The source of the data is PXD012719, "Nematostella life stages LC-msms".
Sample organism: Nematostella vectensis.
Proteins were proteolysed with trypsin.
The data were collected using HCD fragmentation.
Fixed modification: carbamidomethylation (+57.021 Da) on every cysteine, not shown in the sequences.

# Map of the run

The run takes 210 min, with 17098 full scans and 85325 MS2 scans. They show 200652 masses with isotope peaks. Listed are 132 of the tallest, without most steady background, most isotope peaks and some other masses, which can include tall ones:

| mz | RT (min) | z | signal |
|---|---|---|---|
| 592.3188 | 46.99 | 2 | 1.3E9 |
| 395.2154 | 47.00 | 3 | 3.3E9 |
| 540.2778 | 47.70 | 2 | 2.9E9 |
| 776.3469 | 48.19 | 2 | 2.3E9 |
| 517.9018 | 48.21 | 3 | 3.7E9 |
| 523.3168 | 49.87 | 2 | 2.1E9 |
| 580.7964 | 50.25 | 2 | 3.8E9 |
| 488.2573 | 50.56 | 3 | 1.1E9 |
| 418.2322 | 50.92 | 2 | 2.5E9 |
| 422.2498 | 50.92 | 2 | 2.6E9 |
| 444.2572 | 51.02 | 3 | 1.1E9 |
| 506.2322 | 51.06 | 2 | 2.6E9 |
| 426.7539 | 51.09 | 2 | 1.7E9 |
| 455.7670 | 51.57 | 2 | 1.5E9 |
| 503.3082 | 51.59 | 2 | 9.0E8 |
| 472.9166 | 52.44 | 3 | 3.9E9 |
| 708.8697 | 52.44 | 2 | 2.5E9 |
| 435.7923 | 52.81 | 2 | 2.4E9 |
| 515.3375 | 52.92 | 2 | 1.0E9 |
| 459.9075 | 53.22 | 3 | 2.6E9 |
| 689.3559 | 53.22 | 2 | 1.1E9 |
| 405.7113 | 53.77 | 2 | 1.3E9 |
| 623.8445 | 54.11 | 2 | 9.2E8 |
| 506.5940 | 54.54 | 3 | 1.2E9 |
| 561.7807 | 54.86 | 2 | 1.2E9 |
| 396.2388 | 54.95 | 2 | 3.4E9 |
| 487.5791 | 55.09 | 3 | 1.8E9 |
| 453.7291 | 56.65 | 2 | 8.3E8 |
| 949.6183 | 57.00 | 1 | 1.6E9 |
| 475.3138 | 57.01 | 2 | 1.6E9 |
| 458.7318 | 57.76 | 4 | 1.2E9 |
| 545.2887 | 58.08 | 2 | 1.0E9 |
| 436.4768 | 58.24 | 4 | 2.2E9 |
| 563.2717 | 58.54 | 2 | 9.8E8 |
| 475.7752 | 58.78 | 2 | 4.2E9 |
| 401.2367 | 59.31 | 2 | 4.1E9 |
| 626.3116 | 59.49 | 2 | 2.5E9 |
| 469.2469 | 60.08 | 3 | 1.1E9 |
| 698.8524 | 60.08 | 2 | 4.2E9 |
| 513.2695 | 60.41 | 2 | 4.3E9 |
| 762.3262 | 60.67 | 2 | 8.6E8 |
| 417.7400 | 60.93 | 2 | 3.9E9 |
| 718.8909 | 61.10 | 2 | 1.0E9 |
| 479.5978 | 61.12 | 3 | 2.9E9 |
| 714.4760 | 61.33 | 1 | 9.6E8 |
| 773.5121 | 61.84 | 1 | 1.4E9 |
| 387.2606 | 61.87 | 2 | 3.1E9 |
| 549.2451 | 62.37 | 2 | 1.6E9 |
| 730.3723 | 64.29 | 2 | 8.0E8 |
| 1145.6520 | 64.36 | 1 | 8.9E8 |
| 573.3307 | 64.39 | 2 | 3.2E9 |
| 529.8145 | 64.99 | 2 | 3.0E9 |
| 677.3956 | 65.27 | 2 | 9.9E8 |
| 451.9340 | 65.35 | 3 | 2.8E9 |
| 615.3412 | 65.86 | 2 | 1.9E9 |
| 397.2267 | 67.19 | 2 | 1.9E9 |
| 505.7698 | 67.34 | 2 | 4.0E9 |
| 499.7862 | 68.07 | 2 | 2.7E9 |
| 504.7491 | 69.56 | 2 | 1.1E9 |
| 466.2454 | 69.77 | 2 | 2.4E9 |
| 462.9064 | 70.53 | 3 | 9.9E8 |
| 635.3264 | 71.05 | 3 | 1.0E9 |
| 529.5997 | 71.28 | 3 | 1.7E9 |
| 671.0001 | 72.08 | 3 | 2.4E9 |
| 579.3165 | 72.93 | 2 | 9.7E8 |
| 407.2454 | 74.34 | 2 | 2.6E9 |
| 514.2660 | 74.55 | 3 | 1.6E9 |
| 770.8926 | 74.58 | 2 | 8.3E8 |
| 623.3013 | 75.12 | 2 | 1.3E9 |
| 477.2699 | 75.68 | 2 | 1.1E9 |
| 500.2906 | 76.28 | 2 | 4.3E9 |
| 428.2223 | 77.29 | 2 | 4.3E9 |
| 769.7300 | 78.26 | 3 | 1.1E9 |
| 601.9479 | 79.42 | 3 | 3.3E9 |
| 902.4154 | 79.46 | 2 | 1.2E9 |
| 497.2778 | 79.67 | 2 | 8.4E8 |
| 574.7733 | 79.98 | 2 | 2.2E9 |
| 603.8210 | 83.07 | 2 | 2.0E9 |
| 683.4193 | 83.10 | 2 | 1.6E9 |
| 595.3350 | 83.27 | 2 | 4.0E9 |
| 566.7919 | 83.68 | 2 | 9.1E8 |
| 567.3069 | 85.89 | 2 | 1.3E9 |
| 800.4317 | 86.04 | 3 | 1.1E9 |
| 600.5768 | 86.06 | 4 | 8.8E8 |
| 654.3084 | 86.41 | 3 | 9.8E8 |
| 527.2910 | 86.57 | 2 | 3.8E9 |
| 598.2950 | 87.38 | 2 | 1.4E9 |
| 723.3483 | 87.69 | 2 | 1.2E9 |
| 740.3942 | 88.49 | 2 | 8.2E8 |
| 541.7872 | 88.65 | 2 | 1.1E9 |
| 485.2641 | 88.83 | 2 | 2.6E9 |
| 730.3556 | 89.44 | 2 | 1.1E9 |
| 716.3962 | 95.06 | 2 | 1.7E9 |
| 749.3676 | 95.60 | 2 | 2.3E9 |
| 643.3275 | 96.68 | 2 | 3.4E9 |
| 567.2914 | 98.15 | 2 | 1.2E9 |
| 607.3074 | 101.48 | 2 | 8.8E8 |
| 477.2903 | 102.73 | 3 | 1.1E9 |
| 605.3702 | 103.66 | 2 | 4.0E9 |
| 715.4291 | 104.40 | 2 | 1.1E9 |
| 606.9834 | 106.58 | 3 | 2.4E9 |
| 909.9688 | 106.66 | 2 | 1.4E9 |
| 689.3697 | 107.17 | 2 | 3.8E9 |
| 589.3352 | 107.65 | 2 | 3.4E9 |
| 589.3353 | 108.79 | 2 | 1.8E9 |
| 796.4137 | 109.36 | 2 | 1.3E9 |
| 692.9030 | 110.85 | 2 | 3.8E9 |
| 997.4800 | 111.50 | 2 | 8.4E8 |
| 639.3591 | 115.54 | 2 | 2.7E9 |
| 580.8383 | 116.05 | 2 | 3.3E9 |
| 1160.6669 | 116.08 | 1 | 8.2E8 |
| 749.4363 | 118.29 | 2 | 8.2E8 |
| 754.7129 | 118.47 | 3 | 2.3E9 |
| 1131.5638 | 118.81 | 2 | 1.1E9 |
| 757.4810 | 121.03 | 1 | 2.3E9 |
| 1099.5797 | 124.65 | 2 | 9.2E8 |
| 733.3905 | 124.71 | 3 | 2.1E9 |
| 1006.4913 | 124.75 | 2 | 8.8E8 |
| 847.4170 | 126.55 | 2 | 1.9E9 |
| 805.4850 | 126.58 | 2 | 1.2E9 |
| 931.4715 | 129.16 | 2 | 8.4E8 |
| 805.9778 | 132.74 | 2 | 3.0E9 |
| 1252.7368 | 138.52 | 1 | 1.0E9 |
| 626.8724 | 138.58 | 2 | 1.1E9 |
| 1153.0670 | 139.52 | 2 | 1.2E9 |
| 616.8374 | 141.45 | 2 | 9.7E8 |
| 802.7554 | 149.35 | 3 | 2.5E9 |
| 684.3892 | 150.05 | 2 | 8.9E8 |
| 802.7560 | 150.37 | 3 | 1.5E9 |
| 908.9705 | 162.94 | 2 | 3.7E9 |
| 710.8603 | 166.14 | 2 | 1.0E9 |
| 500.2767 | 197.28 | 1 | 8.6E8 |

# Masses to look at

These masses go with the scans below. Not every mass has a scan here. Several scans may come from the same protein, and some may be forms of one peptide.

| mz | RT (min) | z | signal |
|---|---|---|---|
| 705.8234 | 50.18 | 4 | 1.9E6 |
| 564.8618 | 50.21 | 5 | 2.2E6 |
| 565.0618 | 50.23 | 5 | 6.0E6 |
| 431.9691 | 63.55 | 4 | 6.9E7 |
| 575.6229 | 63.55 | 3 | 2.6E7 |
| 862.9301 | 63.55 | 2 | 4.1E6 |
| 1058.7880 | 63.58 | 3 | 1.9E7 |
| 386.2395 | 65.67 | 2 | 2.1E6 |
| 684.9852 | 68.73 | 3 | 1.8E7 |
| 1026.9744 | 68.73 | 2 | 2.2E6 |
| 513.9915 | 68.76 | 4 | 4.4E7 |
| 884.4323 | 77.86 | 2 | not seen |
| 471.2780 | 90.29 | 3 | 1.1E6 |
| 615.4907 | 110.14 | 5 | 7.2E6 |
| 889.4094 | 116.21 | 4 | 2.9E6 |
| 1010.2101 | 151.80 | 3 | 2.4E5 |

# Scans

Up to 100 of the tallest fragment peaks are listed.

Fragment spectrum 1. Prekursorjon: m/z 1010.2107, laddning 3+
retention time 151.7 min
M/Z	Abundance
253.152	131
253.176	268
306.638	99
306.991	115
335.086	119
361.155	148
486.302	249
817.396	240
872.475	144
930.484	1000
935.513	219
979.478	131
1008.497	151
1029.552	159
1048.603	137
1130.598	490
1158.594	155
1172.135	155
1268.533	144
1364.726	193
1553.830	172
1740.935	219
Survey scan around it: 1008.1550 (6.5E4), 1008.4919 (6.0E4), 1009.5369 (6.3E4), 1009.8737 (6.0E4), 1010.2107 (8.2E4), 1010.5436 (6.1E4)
Fragment annotation: 486.30 [y4+] | 817.40 [y7+ +ESD] | 930.48 [y8+ +I] | 1029.55 [y9+ +V] | 1130.60 [y10+ +T] | 1740.94 [y16+] | 1364.73 [y25++] | 1158.59 [b11+] | 361.16 [int CSI]
Match: GQLDTAVCSILKPITGELTVIESDTPIR at M+2
Match confidence: 90%
Source protein: Vacuolar protein sorting-associated protein 26C (NEMVEDRAFT_v1g167750, A7S8I4)

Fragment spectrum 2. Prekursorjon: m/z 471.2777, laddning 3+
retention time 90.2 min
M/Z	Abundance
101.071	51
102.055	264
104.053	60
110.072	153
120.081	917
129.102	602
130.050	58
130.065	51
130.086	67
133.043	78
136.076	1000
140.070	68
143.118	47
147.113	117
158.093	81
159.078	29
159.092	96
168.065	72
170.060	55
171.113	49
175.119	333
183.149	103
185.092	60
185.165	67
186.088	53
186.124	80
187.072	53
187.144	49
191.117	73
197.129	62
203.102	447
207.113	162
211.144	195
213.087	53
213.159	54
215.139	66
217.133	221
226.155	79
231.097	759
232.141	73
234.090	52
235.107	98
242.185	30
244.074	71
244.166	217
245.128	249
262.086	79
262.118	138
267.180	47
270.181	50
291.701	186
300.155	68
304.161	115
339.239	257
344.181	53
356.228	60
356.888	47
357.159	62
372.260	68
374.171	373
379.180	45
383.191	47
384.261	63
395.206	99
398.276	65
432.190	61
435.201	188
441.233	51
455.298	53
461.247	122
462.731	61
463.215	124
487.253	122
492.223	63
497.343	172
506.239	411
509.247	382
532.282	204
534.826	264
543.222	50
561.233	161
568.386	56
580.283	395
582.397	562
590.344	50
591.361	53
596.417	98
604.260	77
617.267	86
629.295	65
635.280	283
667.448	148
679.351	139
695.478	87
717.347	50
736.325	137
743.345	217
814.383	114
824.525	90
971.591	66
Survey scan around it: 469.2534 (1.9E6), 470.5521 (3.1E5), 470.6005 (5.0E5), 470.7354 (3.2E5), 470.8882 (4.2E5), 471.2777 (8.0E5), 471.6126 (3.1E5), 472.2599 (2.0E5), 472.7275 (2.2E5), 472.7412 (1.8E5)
Fragment annotation: 147.11 [y1+ +K] | 244.17 [y2+ +P] | 372.26 [y3+ +K] | 582.40 [y5+ +PL] | 291.70 [y5++] | 695.48 [y6+ +I] | 824.53 [y7+ +E] | 971.59 [y8+ +F] | 534.83 [y9++ +P] | 356.89 [y9+++] | 591.36 [y10++ +I] | 231.10 [b2+ +TE] | 344.18 [b3+ +I] | 441.23 [b4+ +P] | 717.35 [b6+ +FE] | 129.10 [y1-H2O+] | 130.09 [y1-NH3+] | 226.16 [y2-H2O+] | 213.09 [b2-H2O+] | 203.10 [a2+] | 339.24 [int PLK] | 374.17 [int PFE] | 487.25 [int EIPF] | 102.06 [E immonium] | 120.08 [F immonium]
Match: TEIPFEIPLKPK
Match confidence: 99%
Source protein: Vacuolar protein sorting-associated protein 26C (NEMVEDRAFT_v1g167750, A7S8I4)
Likely also present: GKVIVVAYANYGR (3+, m/z 470.60): 175.12 [y1+] | 186.12 [b2+] | 232.14 [y2+] | 395.21 [y3+] | 398.28 [b4+] | 497.34 [b5+] | 509.25 [y4+] | 580.28 [y5+] | 596.42 [b6+] | 667.45 [b7+] | 743.35 [y6+] | 814.38 [y7+]

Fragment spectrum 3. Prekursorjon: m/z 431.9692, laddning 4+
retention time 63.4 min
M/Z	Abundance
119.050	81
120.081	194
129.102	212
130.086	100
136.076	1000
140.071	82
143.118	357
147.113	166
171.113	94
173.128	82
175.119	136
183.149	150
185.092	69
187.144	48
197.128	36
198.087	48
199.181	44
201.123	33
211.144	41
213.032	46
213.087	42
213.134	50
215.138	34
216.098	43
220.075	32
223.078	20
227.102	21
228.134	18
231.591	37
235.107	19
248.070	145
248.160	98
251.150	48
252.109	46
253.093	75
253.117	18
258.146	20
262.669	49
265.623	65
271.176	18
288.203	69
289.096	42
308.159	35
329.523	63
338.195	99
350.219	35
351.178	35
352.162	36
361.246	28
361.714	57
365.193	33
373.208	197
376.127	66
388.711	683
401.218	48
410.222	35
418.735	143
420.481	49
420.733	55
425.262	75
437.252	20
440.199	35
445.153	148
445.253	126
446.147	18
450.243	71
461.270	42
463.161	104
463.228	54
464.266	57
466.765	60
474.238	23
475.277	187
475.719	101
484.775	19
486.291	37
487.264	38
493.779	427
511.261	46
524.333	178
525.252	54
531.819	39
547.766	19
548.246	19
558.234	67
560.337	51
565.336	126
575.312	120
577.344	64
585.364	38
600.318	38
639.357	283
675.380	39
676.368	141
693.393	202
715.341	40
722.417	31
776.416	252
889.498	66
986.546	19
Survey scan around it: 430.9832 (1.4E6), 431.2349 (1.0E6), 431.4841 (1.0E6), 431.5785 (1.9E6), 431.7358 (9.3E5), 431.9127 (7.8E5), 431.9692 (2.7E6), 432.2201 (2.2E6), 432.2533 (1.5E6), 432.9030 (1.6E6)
Fragment annotation: 175.12 [y1+ +R] | 288.20 [y2+ +I] | 425.26 [y3+ +H] | 213.13 [y3++] | 524.33 [y4+ +V] | 262.67 [y4++] | 639.36 [y5+ +D] | 776.42 [y6+ +H] | 388.71 [y6++] | 889.50 [y7+ +L] | 445.25 [y7++] | 986.55 [y8+ +P] | 493.78 [y8++] | 329.52 [y8+++] | 575.31 [y9++ +Y] | 248.07 [b2+ +SC] | 376.13 [b3+ +Q] | 463.16 [b4+ +S] | 271.18 [y2-NH3+] | 484.78 [y8-H2O++] | 445.15 [b4-H2O+] | 558.23 [b5-H2O+] | 220.08 [a2+] | 173.13 [int SI-CO] | 183.15 [int PL-CO] | 198.09 [int QS-H2O] | 201.12 [int SI] | 211.14 [int PL] | 216.10 [int QS] | 251.15 [int LH] | 253.09 [int HD] | 289.10 [int CQ] | 350.22 [int VHI] | 352.16 [int HDV] | 463.23 [int PLHD] | 136.08 [Y immonium]
Match: SCQSIYPLHDVHIR
Match confidence: 99%
Source protein: Small ribosomal subunit protein eS1 (v1g242621, A7S3J7)

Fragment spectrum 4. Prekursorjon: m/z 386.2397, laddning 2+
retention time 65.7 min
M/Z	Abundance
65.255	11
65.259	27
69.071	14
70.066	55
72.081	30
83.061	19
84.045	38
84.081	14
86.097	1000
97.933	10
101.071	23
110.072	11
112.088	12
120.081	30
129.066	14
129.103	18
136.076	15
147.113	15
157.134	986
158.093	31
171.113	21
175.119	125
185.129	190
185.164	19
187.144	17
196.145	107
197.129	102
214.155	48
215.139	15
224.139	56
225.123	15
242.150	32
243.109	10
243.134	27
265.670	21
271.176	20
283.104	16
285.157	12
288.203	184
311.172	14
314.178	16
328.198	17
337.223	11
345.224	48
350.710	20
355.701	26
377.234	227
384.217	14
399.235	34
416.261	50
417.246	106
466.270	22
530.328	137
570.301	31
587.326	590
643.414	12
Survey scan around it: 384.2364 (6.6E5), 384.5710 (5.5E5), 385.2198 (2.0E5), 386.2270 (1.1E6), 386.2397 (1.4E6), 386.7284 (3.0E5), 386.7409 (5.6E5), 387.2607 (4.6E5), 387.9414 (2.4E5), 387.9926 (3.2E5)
Fragment annotation: 175.12 [y1+ +R] | 288.20 [y2+ +I] | 417.25 [y3+ +E] | 530.33 [y4+ +L] | 265.67 [y4++] | 185.13 [b2+ +LA] | 242.15 [b3+ +G] | 158.09 [y1-NH3+] | 271.18 [y2-NH3+] | 399.24 [y3-H2O+] | 224.14 [b3-H2O+] | 337.22 [b4-H2O+] | 466.27 [b5-H2O+] | 157.13 [a2+] | 214.16 [a3+] | 377.23 [p-H2O++] | 101.07 [int AG-CO] | 129.07 [int AG] | 171.11 [int GL] | 215.14 [int LE-CO] | 225.12 [int LE-H2O] | 243.13 [int LE] | 84.05 [E-H2O immonium] | 86.10 [L/I immonium] | 112.09 [R-NH3 immonium]
Match: LAGLEIR
Match confidence: 65%
Could also be: other 35%
Source protein: Fucolectin tachylectin-4 pentraxin-1 domain-containing protein (NEMVEDRAFT_v1g214591, A7SMM0), if the peptide is right

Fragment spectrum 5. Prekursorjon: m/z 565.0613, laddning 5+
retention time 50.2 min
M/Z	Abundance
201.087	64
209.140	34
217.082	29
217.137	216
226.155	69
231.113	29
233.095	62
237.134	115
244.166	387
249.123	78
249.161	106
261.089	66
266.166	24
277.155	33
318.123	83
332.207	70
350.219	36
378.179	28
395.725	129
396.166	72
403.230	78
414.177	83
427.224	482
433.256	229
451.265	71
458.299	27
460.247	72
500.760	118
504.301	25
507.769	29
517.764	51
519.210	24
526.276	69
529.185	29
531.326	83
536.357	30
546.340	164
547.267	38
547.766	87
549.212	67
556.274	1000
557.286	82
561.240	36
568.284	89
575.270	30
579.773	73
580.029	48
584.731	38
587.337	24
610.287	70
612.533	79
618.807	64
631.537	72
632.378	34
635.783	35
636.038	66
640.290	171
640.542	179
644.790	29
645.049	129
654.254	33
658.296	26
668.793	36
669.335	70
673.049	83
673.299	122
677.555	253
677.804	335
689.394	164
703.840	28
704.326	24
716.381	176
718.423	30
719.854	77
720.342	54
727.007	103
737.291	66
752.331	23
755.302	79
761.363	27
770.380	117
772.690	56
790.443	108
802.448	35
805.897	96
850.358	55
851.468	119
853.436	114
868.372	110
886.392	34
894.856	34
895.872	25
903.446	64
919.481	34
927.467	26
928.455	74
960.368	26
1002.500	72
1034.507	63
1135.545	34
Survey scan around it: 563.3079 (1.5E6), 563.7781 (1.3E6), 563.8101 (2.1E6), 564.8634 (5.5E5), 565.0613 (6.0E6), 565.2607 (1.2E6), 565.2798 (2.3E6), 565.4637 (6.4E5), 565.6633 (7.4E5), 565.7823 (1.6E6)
Fragment annotation: 403.23 [y3+ +IDR] | 531.33 [y4+ +K] | 266.17 [y4++] | 632.38 [y5+ +T] | 689.39 [y6+ +G] | 790.44 [y7+ +T] | 395.73 [y7++] | 919.48 [y8+ +E] | 460.25 [y8++] | 1034.51 [y9+ +D] | 517.76 [y9++] | 568.28 [y10++ +T] | 618.81 [y11++ +T] | 669.34 [y12++ +T] | 719.85 [y13++ +T] | 770.38 [y14++ +T] | 805.90 [y15++ +A] | 727.01 [y21+++] | 772.69 [y22+++ +H] | 217.14 [a2+]
Match: LMEMHGEASSHATTTTTDETGTKIDR at M+1
Match confidence: 99%
Source protein: Small ribosomal subunit protein eS1 (v1g242621, A7S3J7)

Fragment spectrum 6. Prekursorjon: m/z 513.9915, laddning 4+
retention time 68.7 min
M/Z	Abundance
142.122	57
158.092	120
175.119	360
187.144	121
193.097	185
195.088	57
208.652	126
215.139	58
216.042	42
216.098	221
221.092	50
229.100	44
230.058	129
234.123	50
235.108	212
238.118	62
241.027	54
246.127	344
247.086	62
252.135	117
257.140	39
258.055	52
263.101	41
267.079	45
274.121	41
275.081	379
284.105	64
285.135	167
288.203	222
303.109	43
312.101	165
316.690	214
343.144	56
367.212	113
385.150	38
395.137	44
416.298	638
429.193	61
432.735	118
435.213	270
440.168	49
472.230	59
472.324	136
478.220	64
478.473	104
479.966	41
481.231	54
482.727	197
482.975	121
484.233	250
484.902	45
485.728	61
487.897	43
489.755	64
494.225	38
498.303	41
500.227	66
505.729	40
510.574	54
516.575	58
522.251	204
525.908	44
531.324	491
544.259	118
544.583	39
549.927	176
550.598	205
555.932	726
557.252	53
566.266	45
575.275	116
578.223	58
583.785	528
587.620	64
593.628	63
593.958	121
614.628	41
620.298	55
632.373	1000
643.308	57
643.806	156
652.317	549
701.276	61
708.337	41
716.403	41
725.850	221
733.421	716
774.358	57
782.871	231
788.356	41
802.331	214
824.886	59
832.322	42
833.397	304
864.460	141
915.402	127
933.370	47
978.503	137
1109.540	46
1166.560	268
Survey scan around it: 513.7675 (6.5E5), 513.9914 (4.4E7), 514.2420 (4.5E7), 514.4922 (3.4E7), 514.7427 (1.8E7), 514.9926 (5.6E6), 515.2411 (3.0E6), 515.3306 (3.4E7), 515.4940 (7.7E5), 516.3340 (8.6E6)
Fragment annotation: 175.12 [y1+ +R] | 288.20 [y2+ +L] | 416.30 [y3+ +K] | 208.65 [y3++] | 531.32 [y4+ +D] | 632.37 [y5+ +T] | 316.69 [y5++] | 733.42 [y6+ +T] | 367.21 [y6++] | 864.46 [y7+ +M] | 432.74 [y7++] | 978.50 [y8+ +N] | 489.76 [y8++] | 1109.54 [y9+ +M] | 1166.56 [y10+ +G] | 583.79 [y10++] | 652.32 [y11++ +H] | 435.21 [y11+++] | 725.85 [y12++ +F] | 484.23 [y12+++] | 782.87 [y13++ +N] | 522.25 [y13+++] | 833.40 [y14++ +T] | 555.93 [y14+++] | 593.63 [y15+++ +L] | 275.08 [b2+ +NC] | 158.09 [y1-NH3+] | 575.28 [y10-NH3++] | 643.31 [y11-H2O++] | 643.81 [y11-NH3++] | 774.36 [y13-NH3++] | 824.89 [y14-NH3++] | 258.06 [b2-NH3+] | 247.09 [a2+] | 187.14 [int LT-CO] | 195.09 [int HG] | 215.14 [int LT] | 216.10 [int TN] | 246.13 [int CL-CO] | 257.14 [int FH-CO] | 274.12 [int CL] | 285.14 [int FH] | 303.11 [int GMN] | 440.17 [int HGMN] | 500.23 [int TNFH] | 593.96 [y15+++ 13C]
Match: NCLTNFHGMNMTTDKLR
Match confidence: 99%
Source protein: Small ribosomal subunit protein eS1 (v1g242621, A7S3J7)

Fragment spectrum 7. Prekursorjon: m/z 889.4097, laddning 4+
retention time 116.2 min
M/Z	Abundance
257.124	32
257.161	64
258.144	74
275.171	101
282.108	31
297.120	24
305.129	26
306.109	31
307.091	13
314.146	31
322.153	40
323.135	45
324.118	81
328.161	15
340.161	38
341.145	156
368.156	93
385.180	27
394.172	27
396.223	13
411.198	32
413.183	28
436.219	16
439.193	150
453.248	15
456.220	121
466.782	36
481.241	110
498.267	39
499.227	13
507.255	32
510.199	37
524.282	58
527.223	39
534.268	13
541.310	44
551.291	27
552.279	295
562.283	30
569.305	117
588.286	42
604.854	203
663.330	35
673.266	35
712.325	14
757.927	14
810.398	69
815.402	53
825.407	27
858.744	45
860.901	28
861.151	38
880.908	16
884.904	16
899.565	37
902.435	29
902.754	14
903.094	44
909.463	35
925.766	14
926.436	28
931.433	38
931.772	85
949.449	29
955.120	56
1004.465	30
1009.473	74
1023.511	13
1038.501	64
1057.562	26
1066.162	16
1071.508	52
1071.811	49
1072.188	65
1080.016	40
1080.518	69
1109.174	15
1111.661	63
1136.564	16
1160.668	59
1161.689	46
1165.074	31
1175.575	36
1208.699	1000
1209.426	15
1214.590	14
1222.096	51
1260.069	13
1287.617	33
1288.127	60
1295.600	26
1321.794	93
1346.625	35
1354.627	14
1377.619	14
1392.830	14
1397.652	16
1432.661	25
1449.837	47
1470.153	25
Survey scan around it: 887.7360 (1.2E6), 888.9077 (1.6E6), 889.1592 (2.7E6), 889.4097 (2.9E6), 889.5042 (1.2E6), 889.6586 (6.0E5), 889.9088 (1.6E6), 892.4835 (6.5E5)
Fragment annotation: 275.17 [y2+ +QK] | 562.28 [y5+ +TAD] | 663.33 [y6+ +T] | 810.40 [y7+ +F] | 909.46 [y8+ +V] | 1038.50 [y9+ +E] | 1175.58 [y10+ +H] | 588.29 [y10++] | 1080.02 [y18++] | 1136.56 [y19++ +L] | 1165.07 [y20++ +G] | 1222.10 [y21++ +N] | 1287.62 [y22++ +M] | 858.74 [y22+++] | 902.44 [y23+++ +M] | 931.43 [y24+++ +S] | 955.12 [y25+++ +A] | 1009.47 [y26+++ +Y] | 1071.51 [y27+++ +W] | 341.15 [b3+ +NPE] | 527.22 [b4+ +W] | 257.16 [y2-H2O+] | 258.14 [y2-NH3+] | 323.14 [b3-H2O+] | 324.12 [b3-NH3+] | 510.20 [b4-NH3+] | 673.27 [b5-NH3+] | 499.23 [a4+] | 413.18 [int PEW] | 931.77 [y24+++ 13C] | 1080.52 [y18++ 13C] | 1288.13 [y22++ 13C]
Match: NPEWYASMMNGLNNEQKQELHEVFTTADQK at M+2
Match confidence: 90%
Could also be: NPEWYASMMN[Deamidated]GLNNEQKQELHEVFTTADQK at M+1 5%
A deamidated peptide is hard to tell from a heavier isotope of the unmodified one.
Source protein: Importin N-terminal domain-containing protein (NEMVEDRAFT_v1g177781, A7RH01)

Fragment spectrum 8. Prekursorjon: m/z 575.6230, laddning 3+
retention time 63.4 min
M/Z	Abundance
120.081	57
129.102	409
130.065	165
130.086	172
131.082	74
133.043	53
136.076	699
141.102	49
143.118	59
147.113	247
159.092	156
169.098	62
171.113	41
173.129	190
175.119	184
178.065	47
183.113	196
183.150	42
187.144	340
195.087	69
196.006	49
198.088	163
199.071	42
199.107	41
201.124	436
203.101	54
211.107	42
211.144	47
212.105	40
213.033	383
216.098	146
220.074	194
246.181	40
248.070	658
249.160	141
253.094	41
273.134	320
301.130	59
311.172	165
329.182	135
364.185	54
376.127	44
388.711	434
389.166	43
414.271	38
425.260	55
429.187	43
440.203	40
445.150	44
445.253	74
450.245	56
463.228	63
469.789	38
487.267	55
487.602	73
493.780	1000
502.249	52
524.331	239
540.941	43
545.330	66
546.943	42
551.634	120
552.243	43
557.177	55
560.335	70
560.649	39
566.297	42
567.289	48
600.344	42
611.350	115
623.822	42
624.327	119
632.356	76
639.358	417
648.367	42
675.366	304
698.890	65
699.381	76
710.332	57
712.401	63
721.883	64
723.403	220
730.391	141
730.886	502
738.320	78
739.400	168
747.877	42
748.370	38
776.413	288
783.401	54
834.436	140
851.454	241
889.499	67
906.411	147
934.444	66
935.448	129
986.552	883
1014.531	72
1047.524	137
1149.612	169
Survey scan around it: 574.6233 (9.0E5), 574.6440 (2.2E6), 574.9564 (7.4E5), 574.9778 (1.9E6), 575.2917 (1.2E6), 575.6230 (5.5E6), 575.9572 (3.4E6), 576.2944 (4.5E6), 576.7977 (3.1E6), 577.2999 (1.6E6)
The same neutral mass as scan 3, in a different charge state and at about the same time. Recurring here: scan 3's y4+, y5+, y6+, y6++, y7+, y7++, y8+ and y8++.
Fragment annotation: 175.12 [y1+ +R] | 425.26 [y3+ +HI] | 524.33 [y4+ +V] | 639.36 [y5+ +D] | 776.41 [y6+ +H] | 388.71 [y6++] | 889.50 [y7+ +L] | 445.25 [y7++] | 986.55 [y8+ +P] | 493.78 [y8++] | 1149.61 [y9+ +Y] | 675.37 [y11++ +SI] | 739.40 [y12++ +Q] | 248.07 [b2+ +SC] | 376.13 [b3+ +Q] | 311.17 [y5-H2O++] | 566.30 [y9-H2O++] | 730.39 [y12-H2O++] | 730.89 [y12-NH3++] | 445.15 [b4-H2O+] | 710.33 [b12-H2O++] | 220.07 [a2+] | 173.13 [int SI-CO] | 183.11 [int SI-H2O] | 183.15 [int PL-CO] | 198.09 [int QS-H2O] | 201.12 [int SI] | 211.14 [int PL] | 216.10 [int QS] | 253.09 [int HD] | 329.18 [int QSI] | 364.19 [int SIY] | 463.23 [int PLHD] | 133.04 [C(cam) immonium] | 136.08 [Y immonium]
Match: SCQSIYPLHDVHIR
Match confidence: 99%
Source protein: Small ribosomal subunit protein eS1 (v1g242621, A7S3J7)

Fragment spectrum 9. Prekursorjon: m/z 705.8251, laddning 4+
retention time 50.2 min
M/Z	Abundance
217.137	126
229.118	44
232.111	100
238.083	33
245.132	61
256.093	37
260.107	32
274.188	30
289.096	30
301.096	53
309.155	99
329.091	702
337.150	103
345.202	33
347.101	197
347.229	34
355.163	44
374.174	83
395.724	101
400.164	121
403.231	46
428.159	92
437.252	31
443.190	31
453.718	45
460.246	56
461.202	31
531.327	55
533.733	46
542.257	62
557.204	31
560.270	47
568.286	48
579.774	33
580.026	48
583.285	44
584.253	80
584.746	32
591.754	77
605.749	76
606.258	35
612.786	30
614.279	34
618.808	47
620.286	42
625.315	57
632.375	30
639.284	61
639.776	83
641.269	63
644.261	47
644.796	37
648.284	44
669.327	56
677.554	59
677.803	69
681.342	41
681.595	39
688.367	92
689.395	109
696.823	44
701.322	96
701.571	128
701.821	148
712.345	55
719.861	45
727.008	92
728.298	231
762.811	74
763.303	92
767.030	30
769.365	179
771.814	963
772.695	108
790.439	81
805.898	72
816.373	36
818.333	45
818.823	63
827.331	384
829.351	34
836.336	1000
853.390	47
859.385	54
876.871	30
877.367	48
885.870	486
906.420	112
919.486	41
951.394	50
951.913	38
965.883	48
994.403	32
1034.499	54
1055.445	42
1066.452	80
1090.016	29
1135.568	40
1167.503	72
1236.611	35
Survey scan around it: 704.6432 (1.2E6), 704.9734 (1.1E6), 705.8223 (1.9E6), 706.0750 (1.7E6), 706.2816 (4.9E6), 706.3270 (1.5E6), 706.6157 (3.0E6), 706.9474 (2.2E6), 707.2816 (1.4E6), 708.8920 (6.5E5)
Fragment annotation: 403.23 [y3+ +IDR] | 531.33 [y4+ +K] | 632.38 [y5+ +T] | 689.40 [y6+ +G] | 345.20 [y6++] | 790.44 [y7+ +T] | 395.72 [y7++] | 919.49 [y8+ +E] | 460.25 [y8++] | 1034.50 [y9+ +D] | 1135.57 [y10+ +T] | 568.29 [y10++] | 1236.61 [y11+ +T] | 618.81 [y11++] | 669.33 [y12++ +T] | 719.86 [y13++ +T] | 805.90 [y15++ +AT] | 583.29 [y16+++ +H] | 1090.02 [y21++] | 727.01 [y21+++] | 772.70 [y22+++ +H] | 816.37 [y23+++ +M] | 859.39 [y24+++ +E] | 644.80 [y24++++] | 677.55 [y25++++ +M] | 245.13 [b2+ +LM] | 374.17 [b3+ +E] | 605.75 [b11++] | 641.27 [b12++ +A] | 951.39 [b18++] | 1066.45 [b20++ +ET] | 1055.45 [b10-H2O+] | 217.14 [a2+] | 701.32 [p-H2O++++] | 701.57 [p-NH3++++] | 677.80 [y25++++ 13C] | 701.82 [p-NH3++++ 13C]
Match: LMEMHGEASSHATTTTTDETGTKIDR
Match confidence: 99%
Source protein: Small ribosomal subunit protein eS1 (v1g242621, A7S3J7)
Likely also present: EGCVESCQTCHGSGMYVR (3+, m/z 706.28): 274.19 [y2+] | 347.10 [b3+] | 437.25 [y3+] | 625.32 [y5+] | 712.35 [y6+] | 769.37 [y7+] | 906.42 [y8+] | 1167.50 [y10+]

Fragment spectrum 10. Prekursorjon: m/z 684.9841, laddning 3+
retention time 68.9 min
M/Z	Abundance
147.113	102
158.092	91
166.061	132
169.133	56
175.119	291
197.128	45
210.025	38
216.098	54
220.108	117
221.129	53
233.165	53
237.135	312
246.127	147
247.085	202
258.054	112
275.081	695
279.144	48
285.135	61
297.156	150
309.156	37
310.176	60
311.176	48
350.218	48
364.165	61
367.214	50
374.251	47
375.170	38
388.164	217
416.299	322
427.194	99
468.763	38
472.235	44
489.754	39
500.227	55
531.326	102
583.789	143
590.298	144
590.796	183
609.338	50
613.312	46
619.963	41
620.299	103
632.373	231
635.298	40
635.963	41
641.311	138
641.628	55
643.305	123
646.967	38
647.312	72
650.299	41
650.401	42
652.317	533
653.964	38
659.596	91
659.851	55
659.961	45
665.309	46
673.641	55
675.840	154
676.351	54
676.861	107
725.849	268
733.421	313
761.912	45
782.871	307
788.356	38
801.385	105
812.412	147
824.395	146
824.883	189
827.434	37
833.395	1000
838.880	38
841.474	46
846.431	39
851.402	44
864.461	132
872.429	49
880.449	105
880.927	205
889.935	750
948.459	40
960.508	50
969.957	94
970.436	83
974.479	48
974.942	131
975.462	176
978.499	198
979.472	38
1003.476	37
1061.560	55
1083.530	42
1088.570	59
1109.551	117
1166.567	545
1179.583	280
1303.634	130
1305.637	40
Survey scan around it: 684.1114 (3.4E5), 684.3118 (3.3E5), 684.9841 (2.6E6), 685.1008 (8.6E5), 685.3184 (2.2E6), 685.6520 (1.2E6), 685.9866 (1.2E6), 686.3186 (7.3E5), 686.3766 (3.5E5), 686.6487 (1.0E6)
Same neutral mass as scan 6, in a different charge state and at about the same time. Recurring here: that scan's y8++, y9+, y10+, y10++, y11++, y12++, y13++ and y14++.
Fragment annotation: 175.12 [y1+ +R] | 416.30 [y3+ +KL] | 531.33 [y4+ +D] | 632.37 [y5+ +T] | 733.42 [y6+ +T] | 367.21 [y6++] | 864.46 [y7+ +M] | 978.50 [y8+ +N] | 489.75 [y8++] | 1109.55 [y9+ +M] | 1166.57 [y10+ +G] | 583.79 [y10++] | 1303.63 [y11+ +H] | 652.32 [y11++] | 725.85 [y12++ +F] | 782.87 [y13++ +N] | 833.40 [y14++ +T] | 889.94 [y15++ +L] | 969.96 [y16++ +C] | 646.97 [y16+++] | 275.08 [b2+ +NC] | 388.16 [b3+ +L] | 158.09 [y1-NH3+] | 643.31 [y11-H2O++] | 824.40 [y14-H2O++] | 824.88 [y14-NH3++] | 880.93 [y15-H2O++] | 258.05 [b2-NH3+] | 247.09 [a2+] | 216.10 [int TN] | 285.14 [int FH] | 375.17 [int CLT] | 500.23 [int TNFH]
Match: NCLTNFHGMNMTTDKLR
Match confidence: 99%
Source protein: Small ribosomal subunit protein eS1 (v1g242621, A7S3J7)

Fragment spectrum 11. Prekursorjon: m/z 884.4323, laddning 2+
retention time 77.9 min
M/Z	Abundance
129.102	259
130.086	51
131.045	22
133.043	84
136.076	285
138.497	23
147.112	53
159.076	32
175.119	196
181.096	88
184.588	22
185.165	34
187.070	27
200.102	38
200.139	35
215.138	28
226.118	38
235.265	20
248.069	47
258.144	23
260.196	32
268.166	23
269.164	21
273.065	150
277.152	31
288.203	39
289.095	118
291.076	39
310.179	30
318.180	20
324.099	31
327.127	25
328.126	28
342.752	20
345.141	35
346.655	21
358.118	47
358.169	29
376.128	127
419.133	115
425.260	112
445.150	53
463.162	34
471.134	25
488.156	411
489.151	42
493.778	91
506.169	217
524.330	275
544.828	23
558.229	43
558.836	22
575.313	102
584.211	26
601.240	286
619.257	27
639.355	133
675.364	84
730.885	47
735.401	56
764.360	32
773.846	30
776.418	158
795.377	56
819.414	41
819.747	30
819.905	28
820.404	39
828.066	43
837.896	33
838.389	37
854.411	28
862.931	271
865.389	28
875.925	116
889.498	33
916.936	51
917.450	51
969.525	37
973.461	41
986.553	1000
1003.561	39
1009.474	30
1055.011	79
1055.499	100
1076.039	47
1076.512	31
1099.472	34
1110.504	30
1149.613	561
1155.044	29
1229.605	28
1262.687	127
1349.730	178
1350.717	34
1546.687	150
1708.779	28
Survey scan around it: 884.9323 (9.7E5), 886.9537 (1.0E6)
Against scan 3, this peptide measures about 43.00 Da heavier. The peaks in common include scan 3's y3+, y4+, y5+, y6+, y7+, y8+, y8++ and y9++. Shifted by that mass: scan 3's b2+ to 291.08, b3+ to 419.13, b4+ to 506.17.
Fragment annotation: 175.12 [y1+ +R] | 288.20 [y2+ +I] | 425.26 [y3+ +H] | 524.33 [y4+ +V] | 639.36 [y5+ +D] | 776.42 [y6+ +H] | 889.50 [y7+ +L] | 986.55 [y8+ +P] | 493.78 [y8++] | 1149.61 [y9+ +Y] | 575.31 [y9++] | 1262.69 [y10+ +I] | 1349.73 [y11+ +S] | 675.36 [y11++] | 819.41 [y13++ +CQ] | 131.05 [b1+ +[Carbamyl]-S] | 291.08 [b2+ +C] | 419.13 [b3+ +Q] | 506.17 [b4+ +S] | 619.26 [b5+ +I] | 969.53 [y8-NH3+] | 730.89 [y12-NH3++] | 273.07 [b2-H2O+] | 488.16 [b4-H2O+] | 601.24 [b5-H2O+] | 875.93 [p-NH3++] | 277.15 [int IY] | 289.10 [int CQ] | 358.12 [int CQS-H2O] | 376.13 [int CQS] | 133.04 [C(cam) immonium] | 136.08 [Y immonium]
Match: [Carbamyl]-SCQSIYPLHDVHIR
Match confidence: 90%
Source protein: Small ribosomal subunit protein eS1 (v1g242621, A7S3J7)

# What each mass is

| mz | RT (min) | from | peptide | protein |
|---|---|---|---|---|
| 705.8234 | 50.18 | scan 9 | LMEMHGEASSHATTTTTDETGTKIDR | v1g242621 |
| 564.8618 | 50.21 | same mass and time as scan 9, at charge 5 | LMEMHGEASSHATTTTTDETGTKIDR | v1g242621 |
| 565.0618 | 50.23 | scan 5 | LMEMHGEASSHATTTTTDETGTKIDR at M+1 | v1g242621 |
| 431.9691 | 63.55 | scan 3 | SCQSIYPLHDVHIR | v1g242621 |
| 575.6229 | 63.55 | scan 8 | SCQSIYPLHDVHIR | v1g242621 |
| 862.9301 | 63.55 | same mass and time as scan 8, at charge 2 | SCQSIYPLHDVHIR | v1g242621 |
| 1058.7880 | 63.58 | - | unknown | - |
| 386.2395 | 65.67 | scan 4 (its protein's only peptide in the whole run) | LAGLEIR (uncertain) | Fucolectin tachylectin-4 pentraxin-1 domain-containing protein (A7SMM0), if the peptide is right (rests on one peptide) |
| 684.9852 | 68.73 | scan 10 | NCLTNFHGMNMTTDKLR | v1g242621 |
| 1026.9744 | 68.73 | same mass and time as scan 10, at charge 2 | NCLTNFHGMNMTTDKLR | v1g242621 |
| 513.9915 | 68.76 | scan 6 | NCLTNFHGMNMTTDKLR | v1g242621 |
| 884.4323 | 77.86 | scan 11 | [Carbamyl]-SCQSIYPLHDVHIR | v1g242621 |
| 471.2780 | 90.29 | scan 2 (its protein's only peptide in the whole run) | TEIPFEIPLKPK | Vacuolar protein sorting-associated protein 26C (A7S8I4) (rests on one peptide) |
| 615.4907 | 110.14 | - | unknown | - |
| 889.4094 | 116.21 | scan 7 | NPEWYASMMNGLNNEQKQELHEVFTTADQK at M+2 | Importin N-terminal domain-containing protein (A7RH01) |
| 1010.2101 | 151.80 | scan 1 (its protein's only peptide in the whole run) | GQLDTAVCSILKPITGELTVIESDTPIR at M+2 | Vacuolar protein sorting-associated protein 26C (A7S8I4) (rests on one peptide) |

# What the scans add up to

- Scans 1 and 2: 2 peptides of Vacuolar protein sorting-associated protein 26C (NEMVEDRAFT_v1g167750, A7S8I4). These scans cover residues 91-102 and 181-208 of its 273 residues.
- Scans 3, 5, 6, 8, 9, 10 and 11: 3 peptides of Small ribosomal subunit protein eS1 (v1g242621, A7S3J7). These scans cover residues 94-110, 199-212 and 227-252 of its 263 residues.